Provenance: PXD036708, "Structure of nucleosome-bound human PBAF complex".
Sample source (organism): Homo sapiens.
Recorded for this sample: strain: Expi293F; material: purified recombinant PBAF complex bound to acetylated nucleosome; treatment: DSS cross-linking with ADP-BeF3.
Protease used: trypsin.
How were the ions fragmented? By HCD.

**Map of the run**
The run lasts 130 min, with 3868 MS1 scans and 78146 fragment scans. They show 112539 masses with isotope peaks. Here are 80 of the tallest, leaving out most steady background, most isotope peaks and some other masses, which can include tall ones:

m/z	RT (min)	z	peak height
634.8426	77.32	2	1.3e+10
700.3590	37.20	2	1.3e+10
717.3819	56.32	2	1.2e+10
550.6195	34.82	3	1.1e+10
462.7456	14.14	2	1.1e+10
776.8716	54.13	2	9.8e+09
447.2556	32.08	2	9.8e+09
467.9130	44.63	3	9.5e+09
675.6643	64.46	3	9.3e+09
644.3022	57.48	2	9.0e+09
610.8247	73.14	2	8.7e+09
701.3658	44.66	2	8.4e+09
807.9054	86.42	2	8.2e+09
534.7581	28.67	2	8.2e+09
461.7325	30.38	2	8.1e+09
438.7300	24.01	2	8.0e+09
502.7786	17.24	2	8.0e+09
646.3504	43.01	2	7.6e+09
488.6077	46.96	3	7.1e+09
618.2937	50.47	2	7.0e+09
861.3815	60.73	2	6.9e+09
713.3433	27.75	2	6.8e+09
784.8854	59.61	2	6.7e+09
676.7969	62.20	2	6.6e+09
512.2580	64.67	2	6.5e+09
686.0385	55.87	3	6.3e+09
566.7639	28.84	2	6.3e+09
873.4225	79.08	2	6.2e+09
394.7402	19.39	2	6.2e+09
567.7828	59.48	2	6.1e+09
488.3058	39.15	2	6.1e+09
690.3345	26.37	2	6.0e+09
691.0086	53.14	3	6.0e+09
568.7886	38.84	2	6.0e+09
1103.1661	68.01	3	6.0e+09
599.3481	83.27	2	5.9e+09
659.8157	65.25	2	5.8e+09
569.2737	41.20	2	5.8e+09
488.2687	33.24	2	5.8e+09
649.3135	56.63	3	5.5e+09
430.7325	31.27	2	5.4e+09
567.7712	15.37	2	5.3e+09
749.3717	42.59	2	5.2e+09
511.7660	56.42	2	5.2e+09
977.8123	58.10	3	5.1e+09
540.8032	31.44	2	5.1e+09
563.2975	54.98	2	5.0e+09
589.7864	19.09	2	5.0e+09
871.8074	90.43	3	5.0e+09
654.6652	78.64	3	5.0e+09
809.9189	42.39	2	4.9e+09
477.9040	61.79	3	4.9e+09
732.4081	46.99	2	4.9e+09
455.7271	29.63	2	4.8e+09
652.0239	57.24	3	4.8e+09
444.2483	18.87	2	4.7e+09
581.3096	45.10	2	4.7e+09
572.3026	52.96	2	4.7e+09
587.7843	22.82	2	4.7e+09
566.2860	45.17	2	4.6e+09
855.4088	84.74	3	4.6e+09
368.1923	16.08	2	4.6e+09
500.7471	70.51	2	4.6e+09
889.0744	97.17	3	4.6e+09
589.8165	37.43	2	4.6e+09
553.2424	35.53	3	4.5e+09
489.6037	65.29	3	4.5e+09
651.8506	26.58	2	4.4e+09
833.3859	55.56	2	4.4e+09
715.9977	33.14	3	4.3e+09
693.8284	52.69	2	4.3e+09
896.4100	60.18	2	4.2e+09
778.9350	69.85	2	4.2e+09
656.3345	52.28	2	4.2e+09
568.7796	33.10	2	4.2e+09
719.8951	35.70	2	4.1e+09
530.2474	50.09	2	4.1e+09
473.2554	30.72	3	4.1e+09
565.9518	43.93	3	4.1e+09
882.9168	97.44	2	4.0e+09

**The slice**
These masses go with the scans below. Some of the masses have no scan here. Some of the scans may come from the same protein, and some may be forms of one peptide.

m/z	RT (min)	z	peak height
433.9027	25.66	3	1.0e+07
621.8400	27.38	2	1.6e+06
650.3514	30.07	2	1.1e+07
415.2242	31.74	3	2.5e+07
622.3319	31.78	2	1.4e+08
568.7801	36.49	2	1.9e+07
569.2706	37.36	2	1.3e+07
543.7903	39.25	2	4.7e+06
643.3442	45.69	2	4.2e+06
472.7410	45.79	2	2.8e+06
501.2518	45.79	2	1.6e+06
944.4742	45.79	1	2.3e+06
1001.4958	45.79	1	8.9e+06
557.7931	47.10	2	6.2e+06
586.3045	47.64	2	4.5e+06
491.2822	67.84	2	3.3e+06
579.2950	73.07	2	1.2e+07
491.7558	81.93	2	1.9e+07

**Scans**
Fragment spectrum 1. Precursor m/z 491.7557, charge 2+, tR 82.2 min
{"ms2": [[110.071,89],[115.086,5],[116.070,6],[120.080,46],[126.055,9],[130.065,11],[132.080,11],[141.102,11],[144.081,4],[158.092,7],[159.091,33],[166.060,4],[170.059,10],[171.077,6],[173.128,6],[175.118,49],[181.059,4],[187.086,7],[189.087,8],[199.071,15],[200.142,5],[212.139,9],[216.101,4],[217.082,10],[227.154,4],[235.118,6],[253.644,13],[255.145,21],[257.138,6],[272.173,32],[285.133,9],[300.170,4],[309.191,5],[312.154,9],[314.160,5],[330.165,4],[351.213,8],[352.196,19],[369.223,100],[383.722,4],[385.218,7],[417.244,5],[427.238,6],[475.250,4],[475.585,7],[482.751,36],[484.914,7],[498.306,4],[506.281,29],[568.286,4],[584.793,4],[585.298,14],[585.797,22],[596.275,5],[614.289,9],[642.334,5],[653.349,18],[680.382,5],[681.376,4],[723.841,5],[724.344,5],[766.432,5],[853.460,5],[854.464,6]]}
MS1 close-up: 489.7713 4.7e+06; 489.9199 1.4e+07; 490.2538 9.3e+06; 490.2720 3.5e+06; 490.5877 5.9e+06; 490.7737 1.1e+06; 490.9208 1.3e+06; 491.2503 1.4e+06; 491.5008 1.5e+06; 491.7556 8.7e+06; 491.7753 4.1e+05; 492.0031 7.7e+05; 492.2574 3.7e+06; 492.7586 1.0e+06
Candidate peptides:
- ESLFHPPR | 99%
From: AT-rich interactive domain-containing protein 2 (ARID2, Q68CP9)
Marked peaks: 110.071 (imm(H)), 120.080 (imm(F)), 158.092 (y1-NH3), 175.118 (y1), 189.087 (a2), 199.071 (b2-H2O), 217.082 (b2), 235.118 (internal HP), 253.644 (y4++), 255.145 (y2-NH3), 257.138 (internal FH-CO), 272.173 (y2), 285.133 (internal FH), 312.154 (b3-H2O), 330.165 (b3), 351.213 (y3-H2O), 352.196 (y3-NH3), 369.223 (y3), 383.722 (y6++), 427.238 (y7++), 482.751 (precursor-H2O++), 506.281 (y4), 596.275 (b5-H2O), 614.289 (b5), 653.349 (y5), 766.432 (y6), 853.460 (y7)

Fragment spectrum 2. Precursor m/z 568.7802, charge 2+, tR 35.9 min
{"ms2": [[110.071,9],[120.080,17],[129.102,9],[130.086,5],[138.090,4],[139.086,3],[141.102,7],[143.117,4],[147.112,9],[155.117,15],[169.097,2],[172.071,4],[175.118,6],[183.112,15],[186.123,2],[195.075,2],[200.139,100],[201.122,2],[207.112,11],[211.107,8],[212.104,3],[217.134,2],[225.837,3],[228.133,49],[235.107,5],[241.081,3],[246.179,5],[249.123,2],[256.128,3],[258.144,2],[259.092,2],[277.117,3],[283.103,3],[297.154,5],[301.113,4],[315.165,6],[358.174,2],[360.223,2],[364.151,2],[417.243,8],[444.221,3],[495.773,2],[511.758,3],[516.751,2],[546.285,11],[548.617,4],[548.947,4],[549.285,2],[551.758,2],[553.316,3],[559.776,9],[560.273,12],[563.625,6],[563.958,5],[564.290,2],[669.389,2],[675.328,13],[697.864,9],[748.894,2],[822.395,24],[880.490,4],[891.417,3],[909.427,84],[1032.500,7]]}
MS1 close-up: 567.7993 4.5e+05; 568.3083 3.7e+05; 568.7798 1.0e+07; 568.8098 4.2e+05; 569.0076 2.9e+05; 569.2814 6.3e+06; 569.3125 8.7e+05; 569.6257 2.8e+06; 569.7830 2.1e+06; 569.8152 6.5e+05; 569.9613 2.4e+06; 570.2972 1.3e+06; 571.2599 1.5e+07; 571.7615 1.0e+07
Candidate peptides:
- NLSFEEGNVK | 99%
From: AT-rich interactive domain-containing protein 2 (ARID2, Q68CP9)
Marked peaks: 120.080 (imm(F)), 129.102 (y1-H2O), 130.086 (y1-NH3), 147.112 (y1), 172.071 (internal GN), 183.112 (internal LS-H2O), 200.139 (a2), 201.122 (internal LS), 207.112 (internal SF-CO), 211.107 (b2-NH3), 228.133 (b2), 235.107 (internal SF), 241.081 (internal EE-H2O), 246.179 (y2), 249.123 (internal FE-CO), 259.092 (internal EE), 277.117 (internal FE), 283.103 (internal EGN-H2O), 297.154 (b3-H2O), 301.113 (internal EGN), 315.165 (b3), 360.223 (y3), 364.151 (internal SFE), 417.243 (y4), 444.221 (b4-H2O), 511.758 (y9++), 546.285 (y5), 559.776 (precursor-H2O++), 560.273 (precursor-H2O++ iso1), 675.328 (y6), 822.395 (y7), 891.417 (y8-H2O), 909.427 (y8)

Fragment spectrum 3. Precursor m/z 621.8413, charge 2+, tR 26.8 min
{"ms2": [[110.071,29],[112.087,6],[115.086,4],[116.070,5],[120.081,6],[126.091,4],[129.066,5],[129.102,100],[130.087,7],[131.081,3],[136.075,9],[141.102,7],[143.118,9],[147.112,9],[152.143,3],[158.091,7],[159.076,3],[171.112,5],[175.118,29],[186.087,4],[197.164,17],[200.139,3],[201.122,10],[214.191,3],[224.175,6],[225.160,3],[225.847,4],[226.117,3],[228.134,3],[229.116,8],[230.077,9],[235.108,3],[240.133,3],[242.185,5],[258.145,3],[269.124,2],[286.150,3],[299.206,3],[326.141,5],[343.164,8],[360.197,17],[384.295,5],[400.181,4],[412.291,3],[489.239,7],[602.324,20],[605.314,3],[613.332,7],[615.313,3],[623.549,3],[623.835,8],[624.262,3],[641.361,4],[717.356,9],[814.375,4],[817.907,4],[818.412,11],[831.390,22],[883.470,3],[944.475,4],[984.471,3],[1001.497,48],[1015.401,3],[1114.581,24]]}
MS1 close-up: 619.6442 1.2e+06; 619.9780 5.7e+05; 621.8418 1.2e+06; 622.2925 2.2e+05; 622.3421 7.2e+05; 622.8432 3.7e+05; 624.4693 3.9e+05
Candidate peptides:
- KLGINDIEGQR | 99%
From: AT-rich interactive domain-containing protein 2 (ARID2, Q68CP9)
Marked peaks: 112.087 (imm(R-NH3)), 158.091 (y1-NH3), 175.118 (y1), 214.191 (a2), 224.175 (b2-H2O), 225.160 (b2-NH3), 242.185 (b2), 286.150 (y2-NH3), 299.206 (b3), 360.197 (y3), 384.295 (a4), 400.181 (internal GIND), 412.291 (b4), 489.239 (y4), 602.324 (y5), 613.332 (precursor-NH3++), 641.361 (b6), 717.356 (y6), 831.390 (y7), 944.475 (y8), 984.471 (y9-NH3), 1001.497 (y9), 1114.581 (y10)

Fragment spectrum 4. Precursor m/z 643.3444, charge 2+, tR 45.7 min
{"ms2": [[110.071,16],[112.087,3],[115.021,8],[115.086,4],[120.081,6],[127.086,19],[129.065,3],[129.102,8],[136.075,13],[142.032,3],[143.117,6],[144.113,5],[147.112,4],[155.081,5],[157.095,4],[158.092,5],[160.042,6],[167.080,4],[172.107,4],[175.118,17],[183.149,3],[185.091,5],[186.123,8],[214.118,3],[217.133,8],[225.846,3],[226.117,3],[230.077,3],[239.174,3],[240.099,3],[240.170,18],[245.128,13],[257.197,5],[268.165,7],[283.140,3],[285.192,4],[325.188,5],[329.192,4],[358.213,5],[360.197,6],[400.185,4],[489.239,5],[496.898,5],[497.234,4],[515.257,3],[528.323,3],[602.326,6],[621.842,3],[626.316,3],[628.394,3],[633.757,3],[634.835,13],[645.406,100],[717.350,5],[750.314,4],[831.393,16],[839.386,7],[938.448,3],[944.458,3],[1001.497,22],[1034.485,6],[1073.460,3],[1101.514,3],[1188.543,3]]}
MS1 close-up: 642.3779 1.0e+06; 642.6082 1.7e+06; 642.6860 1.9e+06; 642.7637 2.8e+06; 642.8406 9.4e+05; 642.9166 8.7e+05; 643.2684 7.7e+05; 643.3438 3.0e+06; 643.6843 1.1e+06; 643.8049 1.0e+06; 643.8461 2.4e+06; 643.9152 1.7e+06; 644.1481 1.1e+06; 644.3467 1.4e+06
Compared with scan 3, the neutral mass is about 43.01 Da heavier. The peaks in common include scan 3's y1, y3, y4, y5, y6, y7 and y9. Moved by the same mass: that scan's b2 to 285.192.
Candidate peptides:
- [+43.0058]-KLGINDIEGQR | 75%
- K[+43.0058]LGINDIEGQR | 15%
Localization is not certain.
From: AT-rich interactive domain-containing protein 2 (ARID2, Q68CP9)
Marked peaks (best match): 112.087 (imm(R-NH3)), 144.113 (a1), 158.092 (y1-NH3), 172.107 (b1), 175.118 (y1), 257.197 (a2), 268.165 (b2-NH3), 285.192 (b2), 325.188 (b3-NH3), 360.197 (y3), 489.239 (y4), 602.326 (y5), 634.835 (precursor-NH3++), 717.350 (y6), 831.393 (y7), 1001.497 (y9)

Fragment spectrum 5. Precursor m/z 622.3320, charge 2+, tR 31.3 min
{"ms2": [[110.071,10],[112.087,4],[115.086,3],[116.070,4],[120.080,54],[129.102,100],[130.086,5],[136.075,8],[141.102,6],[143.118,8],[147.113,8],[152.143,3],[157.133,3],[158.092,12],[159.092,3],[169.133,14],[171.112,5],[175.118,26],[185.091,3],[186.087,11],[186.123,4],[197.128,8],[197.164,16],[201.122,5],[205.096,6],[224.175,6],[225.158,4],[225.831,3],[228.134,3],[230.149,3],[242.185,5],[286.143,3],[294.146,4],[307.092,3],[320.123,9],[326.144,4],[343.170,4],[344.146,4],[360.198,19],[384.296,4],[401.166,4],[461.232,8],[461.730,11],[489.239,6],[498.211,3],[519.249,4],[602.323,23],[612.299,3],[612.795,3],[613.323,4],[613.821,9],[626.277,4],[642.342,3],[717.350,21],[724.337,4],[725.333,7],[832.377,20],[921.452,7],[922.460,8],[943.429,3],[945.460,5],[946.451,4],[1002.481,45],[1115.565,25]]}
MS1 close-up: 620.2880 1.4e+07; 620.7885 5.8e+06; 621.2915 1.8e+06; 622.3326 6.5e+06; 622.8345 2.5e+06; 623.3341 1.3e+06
Against scan 3, this peptide measures about 0.98 Da heavier. The peaks in common include that scan's b2, y1, y3, y4, y5 and y6. Shifted by that mass: that scan's b6 to 642.342, y7 to 832.377, y8 to 945.460, y9 to 1002.481, y10 to 1115.565.
Candidate peptides:
- KLGIN[+0.9840]DIEGQR | 99%
From: AT-rich interactive domain-containing protein 2 (ARID2, Q68CP9)
Marked peaks: 112.087 (imm(R-NH3)), 158.092 (y1-NH3), 175.118 (y1), 224.175 (b2-H2O), 225.158 (b2-NH3), 242.185 (b2), 343.170 (y3-NH3), 344.146 (internal IN[+0.9840]D), 360.198 (y3), 401.166 (internal GIN[+0.9840]D), 489.239 (y4), 602.323 (y5), 613.323 (precursor-H2O++), 613.821 (precursor-NH3++), 642.342 (b6), 717.350 (y6), 832.377 (y7), 945.460 (y8), 1002.481 (y9), 1115.565 (y10)

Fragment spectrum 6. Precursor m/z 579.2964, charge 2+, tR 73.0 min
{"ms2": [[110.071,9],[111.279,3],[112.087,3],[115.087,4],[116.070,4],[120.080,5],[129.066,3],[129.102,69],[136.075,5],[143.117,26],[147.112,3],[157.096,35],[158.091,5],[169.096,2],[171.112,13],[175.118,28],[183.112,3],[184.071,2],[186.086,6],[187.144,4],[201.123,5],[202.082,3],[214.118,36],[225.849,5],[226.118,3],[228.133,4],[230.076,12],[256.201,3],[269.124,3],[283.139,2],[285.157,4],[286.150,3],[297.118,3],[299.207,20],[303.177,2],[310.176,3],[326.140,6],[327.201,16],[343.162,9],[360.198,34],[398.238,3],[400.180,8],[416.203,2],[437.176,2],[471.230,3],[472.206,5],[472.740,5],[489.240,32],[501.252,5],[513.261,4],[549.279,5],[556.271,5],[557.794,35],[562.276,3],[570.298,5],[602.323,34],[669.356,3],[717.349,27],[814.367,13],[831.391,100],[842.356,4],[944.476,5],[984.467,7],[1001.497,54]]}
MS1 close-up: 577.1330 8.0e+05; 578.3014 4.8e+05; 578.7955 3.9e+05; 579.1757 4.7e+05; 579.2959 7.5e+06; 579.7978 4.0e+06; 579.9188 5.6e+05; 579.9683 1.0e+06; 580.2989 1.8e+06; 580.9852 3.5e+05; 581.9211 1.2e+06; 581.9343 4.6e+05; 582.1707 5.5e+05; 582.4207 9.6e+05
Relative to scan 3, the neutral mass is about 85.09 Da lighter. Recurring here: that scan's y1, y3, y4, y5, y6, y7, y8 and y9. Moved by the same mass: that scan's b2 to 157.096 (b1 here), b3 to 214.118 (b2 here), b4 to 327.201 (b3 here), b6 to 556.271 (b5 here).
Candidate peptides:
- [+43.0058]-LGINDIEGQR | 90%
From: AT-rich interactive domain-containing protein 2 (ARID2, Q68CP9)
Marked peaks: 112.087 (imm(R-NH3)), 129.102 (a1), 143.117 (internal GI-CO), 157.096 (b1), 158.091 (y1-NH3), 171.112 (internal GI), 175.118 (y1), 186.086 (internal GQ), 202.082 (internal ND-CO), 214.118 (b2), 228.133 (internal IN), 230.076 (internal ND), 285.157 (internal GIN), 286.150 (y2-NH3), 299.207 (a3), 303.177 (y2), 327.201 (b3), 343.162 (internal IND), 360.198 (y3), 400.180 (internal GIND), 416.203 (y7++), 471.230 (y4-H2O), 472.740 (y8++), 489.240 (y4), 501.252 (y9++), 556.271 (b5), 602.323 (y5), 669.356 (b6), 717.349 (y6), 814.367 (y7-NH3), 831.391 (y7), 944.476 (y8), 984.467 (y9-NH3), 1001.497 (y9)

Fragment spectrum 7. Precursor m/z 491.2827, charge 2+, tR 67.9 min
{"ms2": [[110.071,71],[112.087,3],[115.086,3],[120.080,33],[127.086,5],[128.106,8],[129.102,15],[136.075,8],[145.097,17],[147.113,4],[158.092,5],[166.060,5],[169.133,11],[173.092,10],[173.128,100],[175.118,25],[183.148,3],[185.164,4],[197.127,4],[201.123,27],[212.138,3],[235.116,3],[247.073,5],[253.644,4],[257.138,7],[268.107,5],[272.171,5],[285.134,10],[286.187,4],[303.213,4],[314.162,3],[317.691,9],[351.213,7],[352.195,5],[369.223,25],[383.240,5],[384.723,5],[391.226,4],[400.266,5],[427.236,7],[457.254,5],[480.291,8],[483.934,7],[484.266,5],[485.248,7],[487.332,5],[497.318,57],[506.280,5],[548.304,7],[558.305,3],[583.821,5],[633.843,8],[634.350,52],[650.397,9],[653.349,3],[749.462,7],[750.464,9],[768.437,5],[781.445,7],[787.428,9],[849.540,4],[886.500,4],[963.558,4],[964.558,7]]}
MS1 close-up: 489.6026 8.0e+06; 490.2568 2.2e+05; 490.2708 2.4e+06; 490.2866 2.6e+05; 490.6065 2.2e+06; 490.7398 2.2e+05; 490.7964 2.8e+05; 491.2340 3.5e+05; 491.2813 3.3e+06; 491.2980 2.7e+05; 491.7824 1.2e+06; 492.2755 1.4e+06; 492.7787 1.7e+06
Candidate peptides:
- SLFHPPRK | 99%
From: AT-rich interactive domain-containing protein 2 (ARID2, Q68CP9)
Marked peaks: 110.071 (imm(H)), 112.087 (imm(R-NH3)), 120.080 (imm(F)), 129.102 (y1-H2O), 147.113 (y1), 173.128 (a2), 201.123 (b2), 235.116 (internal HP), 257.138 (internal FH-CO), 285.134 (internal FH), 286.187 (y2-NH3), 303.213 (y2), 317.691 (y5++), 351.213 (internal PPR), 383.240 (y3-NH3), 391.226 (y6++), 400.266 (y3), 457.254 (a4), 480.291 (y4-NH3), 485.248 (b4), 497.318 (y4), 781.445 (y6)

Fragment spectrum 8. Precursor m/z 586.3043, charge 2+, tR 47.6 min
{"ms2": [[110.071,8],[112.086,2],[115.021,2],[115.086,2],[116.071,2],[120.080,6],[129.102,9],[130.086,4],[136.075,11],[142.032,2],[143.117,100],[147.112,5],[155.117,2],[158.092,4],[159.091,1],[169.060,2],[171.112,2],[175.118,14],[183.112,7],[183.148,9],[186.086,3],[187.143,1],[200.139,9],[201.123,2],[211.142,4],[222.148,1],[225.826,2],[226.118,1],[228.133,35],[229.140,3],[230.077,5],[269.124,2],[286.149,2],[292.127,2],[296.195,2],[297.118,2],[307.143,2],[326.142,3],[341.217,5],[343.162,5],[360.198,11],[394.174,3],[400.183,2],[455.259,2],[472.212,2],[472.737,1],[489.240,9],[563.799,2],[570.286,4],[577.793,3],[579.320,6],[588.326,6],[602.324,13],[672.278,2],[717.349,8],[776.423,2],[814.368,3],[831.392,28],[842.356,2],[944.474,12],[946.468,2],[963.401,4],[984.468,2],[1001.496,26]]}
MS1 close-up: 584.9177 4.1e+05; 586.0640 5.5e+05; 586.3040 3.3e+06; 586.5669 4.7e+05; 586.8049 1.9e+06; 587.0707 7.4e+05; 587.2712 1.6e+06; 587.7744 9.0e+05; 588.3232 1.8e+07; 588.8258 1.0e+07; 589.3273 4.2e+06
Against scan 6, this peptide measures about 14.02 Da heavier. Shared peaks include that scan's y3, y4, y5, y6, y7, y8, y8++ and y9. Shifted by that mass: scan 6's b1 to 171.112, b2 to 228.133, b3 to 341.217, b5 to 570.286.
Candidate peptides:
- [+57.0215]-LGINDIEGQR | 85%
From: AT-rich interactive domain-containing protein 2 (ARID2, Q68CP9)
Marked peaks: 112.086 (imm(R-NH3)), 143.117 (a1), 158.092 (y1-NH3), 171.112 (b1), 175.118 (y1), 186.086 (internal GQ), 200.139 (a2), 228.133 (b2), 230.077 (internal ND), 286.149 (y2-NH3), 341.217 (b3), 343.162 (internal IND), 360.198 (y3), 400.183 (internal GIND), 455.259 (b4), 472.212 (y4-NH3), 472.737 (y8++), 489.240 (y4), 570.286 (b5), 577.793 (precursor-NH3++), 602.324 (y5), 717.349 (y6), 814.368 (y7-NH3), 831.392 (y7), 944.474 (y8), 984.468 (y9-NH3), 1001.496 (y9)

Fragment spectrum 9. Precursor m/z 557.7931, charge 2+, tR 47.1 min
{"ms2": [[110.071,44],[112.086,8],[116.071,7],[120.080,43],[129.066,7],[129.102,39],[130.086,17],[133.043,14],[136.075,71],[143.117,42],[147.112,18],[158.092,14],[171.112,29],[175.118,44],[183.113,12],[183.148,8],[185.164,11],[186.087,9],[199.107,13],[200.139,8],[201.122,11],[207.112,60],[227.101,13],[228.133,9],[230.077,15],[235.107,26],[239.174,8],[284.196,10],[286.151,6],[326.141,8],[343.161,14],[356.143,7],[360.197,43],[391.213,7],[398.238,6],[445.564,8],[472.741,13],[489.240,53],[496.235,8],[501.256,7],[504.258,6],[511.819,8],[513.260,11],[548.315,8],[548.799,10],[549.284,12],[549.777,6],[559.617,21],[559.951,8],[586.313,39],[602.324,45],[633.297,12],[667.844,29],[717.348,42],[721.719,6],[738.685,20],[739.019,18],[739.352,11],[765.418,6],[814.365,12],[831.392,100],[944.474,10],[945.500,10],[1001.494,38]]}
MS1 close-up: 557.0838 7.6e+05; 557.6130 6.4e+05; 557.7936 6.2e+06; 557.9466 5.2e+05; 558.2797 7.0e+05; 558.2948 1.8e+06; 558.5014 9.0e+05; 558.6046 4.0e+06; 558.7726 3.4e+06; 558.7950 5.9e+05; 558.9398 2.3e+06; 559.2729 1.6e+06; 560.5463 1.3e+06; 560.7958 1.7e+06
Compared with scan 8, this peptide measures about 57.02 Da lighter. The peaks in common include scan 8's y3, y4, y5, y6, y7, y8, y8++ and y9. Shifted by that mass: that scan's b2 to 171.112, b3 to 284.196, b4 to 398.238, b5 to 513.260.
Candidate peptides:
- LGINDIEGQR | 99%
From: AT-rich interactive domain-containing protein 2 (ARID2, Q68CP9)
Marked peaks: 112.086 (imm(R-NH3)), 143.117 (a2), 158.092 (y1-NH3), 171.112 (b2), 175.118 (y1), 186.087 (internal GQ), 200.139 (internal IN-CO), 228.133 (internal IN), 230.077 (internal ND), 284.196 (b3), 286.151 (y2-NH3), 343.161 (internal IND), 360.197 (y3), 398.238 (b4), 472.741 (y8++), 489.240 (y4), 496.235 (b5-NH3), 501.256 (y9++), 513.260 (b5), 549.284 (precursor-NH3++), 602.324 (y5), 717.348 (y6), 814.365 (y7-NH3), 831.392 (y7), 944.474 (y8), 1001.494 (y9)

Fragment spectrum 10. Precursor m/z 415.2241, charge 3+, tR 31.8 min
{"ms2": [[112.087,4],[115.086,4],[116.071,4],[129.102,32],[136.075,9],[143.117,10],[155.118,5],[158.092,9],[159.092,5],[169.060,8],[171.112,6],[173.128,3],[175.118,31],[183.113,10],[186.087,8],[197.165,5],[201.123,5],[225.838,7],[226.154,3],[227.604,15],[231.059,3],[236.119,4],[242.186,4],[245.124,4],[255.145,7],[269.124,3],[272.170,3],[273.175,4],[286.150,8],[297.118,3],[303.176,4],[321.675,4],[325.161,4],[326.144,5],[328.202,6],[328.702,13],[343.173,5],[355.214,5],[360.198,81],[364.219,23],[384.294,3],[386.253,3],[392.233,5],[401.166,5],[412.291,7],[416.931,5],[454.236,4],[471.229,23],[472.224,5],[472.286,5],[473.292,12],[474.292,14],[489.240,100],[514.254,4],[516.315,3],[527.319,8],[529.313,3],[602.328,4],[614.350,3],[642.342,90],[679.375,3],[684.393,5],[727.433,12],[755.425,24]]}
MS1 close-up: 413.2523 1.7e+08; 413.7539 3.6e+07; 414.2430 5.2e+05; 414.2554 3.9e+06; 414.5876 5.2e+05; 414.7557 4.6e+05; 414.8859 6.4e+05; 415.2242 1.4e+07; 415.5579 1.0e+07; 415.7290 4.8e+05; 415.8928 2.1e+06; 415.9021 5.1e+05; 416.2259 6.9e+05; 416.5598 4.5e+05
Same neutral mass as scan 5, in a different charge state. Shared peaks include scan 5's b2, b6, y1, y3, y4 and y5.
Candidate peptides:
- KLGIN[+0.9840]DIEGQR | 99%
From: AT-rich interactive domain-containing protein 2 (ARID2, Q68CP9)
Marked peaks: 112.087 (imm(R-NH3)), 143.117 (internal LG-CO), 158.092 (y1-NH3), 171.112 (internal LG), 175.118 (y1), 186.087 (internal GQ), 231.059 (internal N[+0.9840]D), 236.119 (y4-H2O++), 242.186 (b2), 245.124 (y4++), 286.150 (y2-NH3), 303.176 (y2), 321.675 (b6++), 343.173 (y3-NH3), 360.198 (y3), 384.294 (a4), 401.166 (internal GIN[+0.9840]D), 412.291 (b4), 471.229 (y4-H2O), 489.240 (y4), 527.319 (b5), 602.328 (y5), 614.350 (a6), 642.342 (b6), 727.433 (a7), 755.425 (b7)

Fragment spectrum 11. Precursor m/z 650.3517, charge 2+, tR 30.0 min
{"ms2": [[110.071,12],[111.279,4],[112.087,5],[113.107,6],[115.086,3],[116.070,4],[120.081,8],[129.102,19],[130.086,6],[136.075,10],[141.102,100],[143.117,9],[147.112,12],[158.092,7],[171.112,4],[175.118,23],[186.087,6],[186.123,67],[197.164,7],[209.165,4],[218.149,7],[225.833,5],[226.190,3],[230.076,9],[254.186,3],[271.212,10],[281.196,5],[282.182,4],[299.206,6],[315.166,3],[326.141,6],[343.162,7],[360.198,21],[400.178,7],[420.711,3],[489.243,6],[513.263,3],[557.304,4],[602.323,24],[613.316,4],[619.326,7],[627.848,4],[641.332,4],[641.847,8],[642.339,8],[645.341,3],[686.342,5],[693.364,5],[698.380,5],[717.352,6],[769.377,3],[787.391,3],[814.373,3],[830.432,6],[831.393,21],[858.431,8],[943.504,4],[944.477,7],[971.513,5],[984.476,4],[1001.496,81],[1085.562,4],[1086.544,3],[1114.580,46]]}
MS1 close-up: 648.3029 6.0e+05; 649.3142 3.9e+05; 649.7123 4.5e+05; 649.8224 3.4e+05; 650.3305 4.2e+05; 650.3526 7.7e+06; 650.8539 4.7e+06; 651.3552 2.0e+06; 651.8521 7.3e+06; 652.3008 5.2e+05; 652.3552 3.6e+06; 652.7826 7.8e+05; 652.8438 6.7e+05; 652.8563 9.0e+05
Against scan 3, this peptide measures about 57.02 Da heavier. The peaks in common include that scan's y3, y4, y5, y6, y7, y8, y9 and y10. Shifted by that mass: that scan's b2 to 299.206, b6 to 698.380.
Candidate peptides:
- [+57.0215]-KLGINDIEGQR | 50%
- K[+57.0215]LGINDIEGQR | 40%
Localization is not certain.
From: AT-rich interactive domain-containing protein 2 (ARID2, Q68CP9)
Marked peaks (best match): 112.087 (imm(R-NH3)), 143.117 (internal LG-CO), 158.092 (y1-NH3), 171.112 (internal LG), 175.118 (y1), 186.087 (internal GQ), 186.123 (b1), 230.076 (internal ND), 271.212 (a2), 281.196 (b2-H2O), 282.182 (b2-NH3), 299.206 (b2), 343.162 (internal IND), 360.198 (y3), 400.178 (internal GIND), 489.243 (y4), 602.323 (y5), 698.380 (b6), 717.352 (y6), 814.373 (y7-NH3), 831.393 (y7), 944.477 (y8), 984.476 (y9-NH3), 1001.496 (y9), 1114.580 (y10)

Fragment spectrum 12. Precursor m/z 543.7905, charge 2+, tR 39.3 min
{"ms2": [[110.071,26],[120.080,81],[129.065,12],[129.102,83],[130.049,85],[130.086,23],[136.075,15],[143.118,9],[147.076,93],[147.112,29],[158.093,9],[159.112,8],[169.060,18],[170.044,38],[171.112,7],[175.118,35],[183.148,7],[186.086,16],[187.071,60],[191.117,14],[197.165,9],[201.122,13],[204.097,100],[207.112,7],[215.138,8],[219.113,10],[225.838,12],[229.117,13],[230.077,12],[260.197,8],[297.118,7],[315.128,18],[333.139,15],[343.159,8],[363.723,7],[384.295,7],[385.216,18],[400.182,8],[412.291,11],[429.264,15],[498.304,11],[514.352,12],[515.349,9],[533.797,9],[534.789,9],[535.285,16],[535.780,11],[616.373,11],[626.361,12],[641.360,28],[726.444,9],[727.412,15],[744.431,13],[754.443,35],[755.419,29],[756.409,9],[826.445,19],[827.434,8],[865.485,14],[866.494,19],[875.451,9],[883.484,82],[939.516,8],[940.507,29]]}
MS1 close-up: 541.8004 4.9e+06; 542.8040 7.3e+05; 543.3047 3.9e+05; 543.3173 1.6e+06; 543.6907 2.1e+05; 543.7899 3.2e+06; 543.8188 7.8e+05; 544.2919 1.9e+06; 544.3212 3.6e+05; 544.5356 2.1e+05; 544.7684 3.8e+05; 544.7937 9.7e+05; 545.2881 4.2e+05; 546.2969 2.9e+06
Relative to scan 3, the neutral mass is about 156.10 Da lighter. The peaks in common include scan 3's b4 and b6. Shifted by that mass: scan 3's y3 to 204.097 (y2 here), y4 to 333.139 (y3 here).
Candidate peptides:
- KLGINDIEGQ | 99%
From: AT-rich interactive domain-containing protein 2 (ARID2, Q68CP9)
Marked peaks: 129.065 (y1-H2O), 130.049 (y1-NH3), 143.118 (internal LG-CO), 147.076 (y1), 171.112 (internal LG), 186.086 (y2-H2O), 187.071 (y2-NH3), 201.122 (internal DI-CO), 204.097 (y2), 229.117 (internal DI), 230.077 (internal ND), 315.128 (y3-H2O), 333.139 (y3), 343.159 (internal IND), 384.295 (a4), 400.182 (internal GIND), 412.291 (b4), 534.789 (precursor-H2O++), 641.360 (b6), 726.444 (a7), 754.443 (b7), 883.484 (b8), 940.507 (b9)

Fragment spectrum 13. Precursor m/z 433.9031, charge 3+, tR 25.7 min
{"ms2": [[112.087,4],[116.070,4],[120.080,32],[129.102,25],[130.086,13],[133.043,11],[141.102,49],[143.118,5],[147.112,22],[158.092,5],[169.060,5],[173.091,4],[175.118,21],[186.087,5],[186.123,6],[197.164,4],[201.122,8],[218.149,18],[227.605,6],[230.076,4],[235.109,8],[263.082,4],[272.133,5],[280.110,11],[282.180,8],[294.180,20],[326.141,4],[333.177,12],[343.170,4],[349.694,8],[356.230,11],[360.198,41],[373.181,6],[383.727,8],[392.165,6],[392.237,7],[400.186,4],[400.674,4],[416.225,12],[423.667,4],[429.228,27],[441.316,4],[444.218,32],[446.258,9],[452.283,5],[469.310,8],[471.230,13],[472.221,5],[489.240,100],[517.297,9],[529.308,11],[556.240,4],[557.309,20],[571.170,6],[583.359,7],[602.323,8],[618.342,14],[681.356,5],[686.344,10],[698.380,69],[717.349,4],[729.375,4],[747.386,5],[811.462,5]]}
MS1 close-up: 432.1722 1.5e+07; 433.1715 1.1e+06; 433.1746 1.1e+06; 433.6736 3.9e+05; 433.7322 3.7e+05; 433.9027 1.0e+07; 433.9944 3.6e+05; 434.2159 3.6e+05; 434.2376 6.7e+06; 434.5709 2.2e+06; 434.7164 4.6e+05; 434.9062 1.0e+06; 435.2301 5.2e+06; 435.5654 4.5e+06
Candidate peptides:
- K[+57.0215]LGINDIEGQR | 45%
- [+57.0215]-KLGINDIEGQR | 35%
Localization is not certain.
From: AT-rich interactive domain-containing protein 2 (ARID2, Q68CP9), if the peptide is right
Marked peaks (best match): 112.087 (imm(R-NH3)), 141.102 (b2-H2O++), 158.092 (y1-NH3), 175.118 (y1), 186.087 (internal GQ), 230.076 (internal ND), 282.180 (b2-NH3), 343.170 (y3-NH3), 349.694 (b6++), 356.230 (b3), 360.198 (y3), 441.316 (a4), 452.283 (b4-NH3), 469.310 (b4), 471.230 (y4-H2O), 489.240 (y4), 583.359 (b5), 602.323 (y5), 681.356 (b6-NH3), 698.380 (b6), 717.349 (y6), 811.462 (b7)

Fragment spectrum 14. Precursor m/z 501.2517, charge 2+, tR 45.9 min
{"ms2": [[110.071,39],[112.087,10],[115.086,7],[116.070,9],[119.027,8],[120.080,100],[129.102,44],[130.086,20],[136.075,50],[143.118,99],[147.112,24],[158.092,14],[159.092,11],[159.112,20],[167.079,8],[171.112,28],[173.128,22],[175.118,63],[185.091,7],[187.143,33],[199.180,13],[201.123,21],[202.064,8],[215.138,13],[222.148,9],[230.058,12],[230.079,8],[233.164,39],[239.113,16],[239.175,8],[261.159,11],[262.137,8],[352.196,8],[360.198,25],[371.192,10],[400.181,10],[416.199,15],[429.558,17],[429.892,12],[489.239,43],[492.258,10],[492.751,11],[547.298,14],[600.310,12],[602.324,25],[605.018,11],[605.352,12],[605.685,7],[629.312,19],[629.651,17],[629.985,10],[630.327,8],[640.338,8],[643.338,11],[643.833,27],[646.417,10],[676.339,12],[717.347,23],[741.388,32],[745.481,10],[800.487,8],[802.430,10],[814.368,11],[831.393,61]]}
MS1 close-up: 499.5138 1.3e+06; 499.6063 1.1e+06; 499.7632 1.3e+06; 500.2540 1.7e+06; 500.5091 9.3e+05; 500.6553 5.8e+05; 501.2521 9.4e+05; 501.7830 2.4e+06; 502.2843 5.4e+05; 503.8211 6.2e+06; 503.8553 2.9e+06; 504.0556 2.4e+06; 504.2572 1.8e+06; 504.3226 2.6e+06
Compared with scan 9, this peptide measures about 113.08 Da lighter. Shared peaks include that scan's y1, y3, y4, y5, y6 and y7. Shifted by that mass, divided by the ion's charge: that scan's b3 to 171.112 (b2 here), b5 to 400.181 (b4 here), y8++ to 416.199 (y7++ here).
Candidate peptides:
- GINDIEGQR | 99%
From: AT-rich interactive domain-containing protein 2 (ARID2, Q68CP9)
Marked peaks: 112.087 (imm(R-NH3)), 143.118 (a2), 158.092 (y1-NH3), 171.112 (b2), 175.118 (y1), 360.198 (y3), 400.181 (b4), 416.199 (y7++), 489.239 (y4), 602.324 (y5), 717.347 (y6), 814.368 (y7-NH3), 831.393 (y7)

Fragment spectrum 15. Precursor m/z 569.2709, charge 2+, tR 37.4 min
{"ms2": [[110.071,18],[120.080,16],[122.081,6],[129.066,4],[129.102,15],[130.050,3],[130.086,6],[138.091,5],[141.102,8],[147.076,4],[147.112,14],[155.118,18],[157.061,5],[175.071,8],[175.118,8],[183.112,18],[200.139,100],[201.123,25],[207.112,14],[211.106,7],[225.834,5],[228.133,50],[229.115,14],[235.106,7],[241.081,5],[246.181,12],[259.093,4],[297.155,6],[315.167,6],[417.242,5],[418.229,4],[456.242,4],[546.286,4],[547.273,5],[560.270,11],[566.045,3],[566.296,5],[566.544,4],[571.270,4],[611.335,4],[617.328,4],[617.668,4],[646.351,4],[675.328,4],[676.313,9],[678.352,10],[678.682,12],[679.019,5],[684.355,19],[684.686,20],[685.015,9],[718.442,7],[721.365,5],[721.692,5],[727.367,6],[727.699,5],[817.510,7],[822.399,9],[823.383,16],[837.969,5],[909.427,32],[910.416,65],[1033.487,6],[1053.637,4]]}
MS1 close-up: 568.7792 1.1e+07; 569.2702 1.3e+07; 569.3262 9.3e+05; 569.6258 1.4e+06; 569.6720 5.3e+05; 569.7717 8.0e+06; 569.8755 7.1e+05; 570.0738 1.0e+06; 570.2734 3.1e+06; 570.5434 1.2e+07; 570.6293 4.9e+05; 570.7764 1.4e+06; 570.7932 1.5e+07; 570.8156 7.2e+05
Relative to scan 2, this peptide measures about 0.98 Da heavier. Recurring here: that scan's b2, b3, y1 and y2. Shifted by that mass: that scan's y4 to 418.229, y5 to 547.273, y6 to 676.313, y7 to 823.383, y8 to 910.416.
Candidate peptides:
- NLSFEEGN[+0.9840]VK | 95%
From: AT-rich interactive domain-containing protein 2 (ARID2, Q68CP9)
Marked peaks: 120.080 (imm(F)), 129.102 (y1-H2O), 130.086 (y1-NH3), 147.112 (y1), 183.112 (internal LS-H2O), 200.139 (a2), 201.123 (internal LS), 207.112 (internal SF-CO), 211.106 (b2-NH3), 228.133 (b2), 235.106 (internal SF), 241.081 (internal EE-H2O), 246.181 (y2), 259.093 (internal EE), 297.155 (b3-H2O), 315.167 (b3), 418.229 (y4), 547.273 (y5), 560.270 (precursor-H2O++), 676.313 (y6), 823.383 (y7), 910.416 (y8)

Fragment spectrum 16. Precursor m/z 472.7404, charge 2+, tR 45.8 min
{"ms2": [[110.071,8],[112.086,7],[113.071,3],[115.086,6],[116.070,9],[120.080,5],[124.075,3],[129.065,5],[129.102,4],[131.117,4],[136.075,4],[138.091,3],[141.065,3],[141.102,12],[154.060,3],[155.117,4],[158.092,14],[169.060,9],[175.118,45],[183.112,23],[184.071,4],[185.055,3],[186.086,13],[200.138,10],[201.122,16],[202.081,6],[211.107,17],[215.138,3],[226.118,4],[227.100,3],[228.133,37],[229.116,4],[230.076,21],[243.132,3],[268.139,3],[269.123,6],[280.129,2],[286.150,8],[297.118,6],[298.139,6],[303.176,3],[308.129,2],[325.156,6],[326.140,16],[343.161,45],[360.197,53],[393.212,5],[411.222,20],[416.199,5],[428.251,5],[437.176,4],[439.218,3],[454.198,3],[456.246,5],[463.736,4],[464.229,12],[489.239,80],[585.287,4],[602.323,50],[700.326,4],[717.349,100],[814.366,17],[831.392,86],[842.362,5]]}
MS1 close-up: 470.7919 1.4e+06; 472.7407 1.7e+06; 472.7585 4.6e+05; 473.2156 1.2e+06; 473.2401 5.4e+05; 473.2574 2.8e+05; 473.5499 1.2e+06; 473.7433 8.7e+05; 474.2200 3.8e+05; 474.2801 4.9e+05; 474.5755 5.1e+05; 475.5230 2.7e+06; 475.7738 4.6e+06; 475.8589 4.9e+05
Against scan 14, this peptide measures about 57.02 Da lighter. The two peak together, so the shorter may have broken off the longer in the ion source. Shared peaks include scan 14's y1, y3, y4, y5, y6, y7 and y7++. Shifted by that mass: that scan's b4 to 343.161 (b3 here).
Candidate peptides:
- INDIEGQR | 99%
From: AT-rich interactive domain-containing protein 2 (ARID2, Q68CP9)
Marked peaks: 112.086 (imm(R-NH3)), 158.092 (y1-NH3), 175.118 (y1), 186.086 (internal GQ), 200.138 (a2), 201.122 (internal DI-CO), 202.081 (internal ND-CO), 211.107 (b2-NH3), 215.138 (internal IE-CO), 228.133 (b2), 229.116 (internal DI), 230.076 (internal ND), 243.132 (internal IE), 286.150 (y2-NH3), 303.176 (y2), 343.161 (b3), 360.197 (y3), 416.199 (y7++), 428.251 (a4), 439.218 (b4-NH3), 456.246 (b4), 463.736 (precursor-H2O++), 464.229 (precursor-NH3++), 489.239 (y4), 585.287 (b5), 602.323 (y5), 700.326 (y6-NH3), 717.349 (y6), 814.366 (y7-NH3), 831.392 (y7)

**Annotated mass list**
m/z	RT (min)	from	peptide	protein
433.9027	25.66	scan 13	K[+57.0215]LGINDIEGQR (only a guess)	ARID2, if the peptide is right
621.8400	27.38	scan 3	KLGINDIEGQR	ARID2
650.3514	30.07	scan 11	[+57.0215]-KLGINDIEGQR (site uncertain)	ARID2
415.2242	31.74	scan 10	KLGIN[+0.9840]DIEGQR	ARID2
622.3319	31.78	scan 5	KLGIN[+0.9840]DIEGQR	ARID2
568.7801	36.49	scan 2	NLSFEEGNVK	ARID2
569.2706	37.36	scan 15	NLSFEEGN[+0.9840]VK	ARID2
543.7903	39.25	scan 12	KLGINDIEGQ	ARID2
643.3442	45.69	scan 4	[+43.0058]-KLGINDIEGQR (site uncertain)	ARID2
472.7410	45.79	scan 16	INDIEGQR	ARID2
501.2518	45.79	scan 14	GINDIEGQR	ARID2
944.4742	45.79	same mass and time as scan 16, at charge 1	INDIEGQR	ARID2
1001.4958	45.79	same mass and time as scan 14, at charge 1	GINDIEGQR	ARID2
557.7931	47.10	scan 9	LGINDIEGQR	ARID2
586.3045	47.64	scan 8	[+57.0215]-LGINDIEGQR	ARID2
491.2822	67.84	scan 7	SLFHPPRK	ARID2
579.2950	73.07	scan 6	[+43.0058]-LGINDIEGQR	ARID2
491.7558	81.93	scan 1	ESLFHPPR	ARID2

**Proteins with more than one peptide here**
- Scans 1, 2, 3, 4, 5, 6, 7, 8, 9, 10, 11, 12, 14, 15 and 16: 8 peptides of AT-rich interactive domain-containing protein 2 (ARID2, Q68CP9). These scans cover residues 267-285 and 295-304 of its 1835 residues. Scan 13 may belong here too.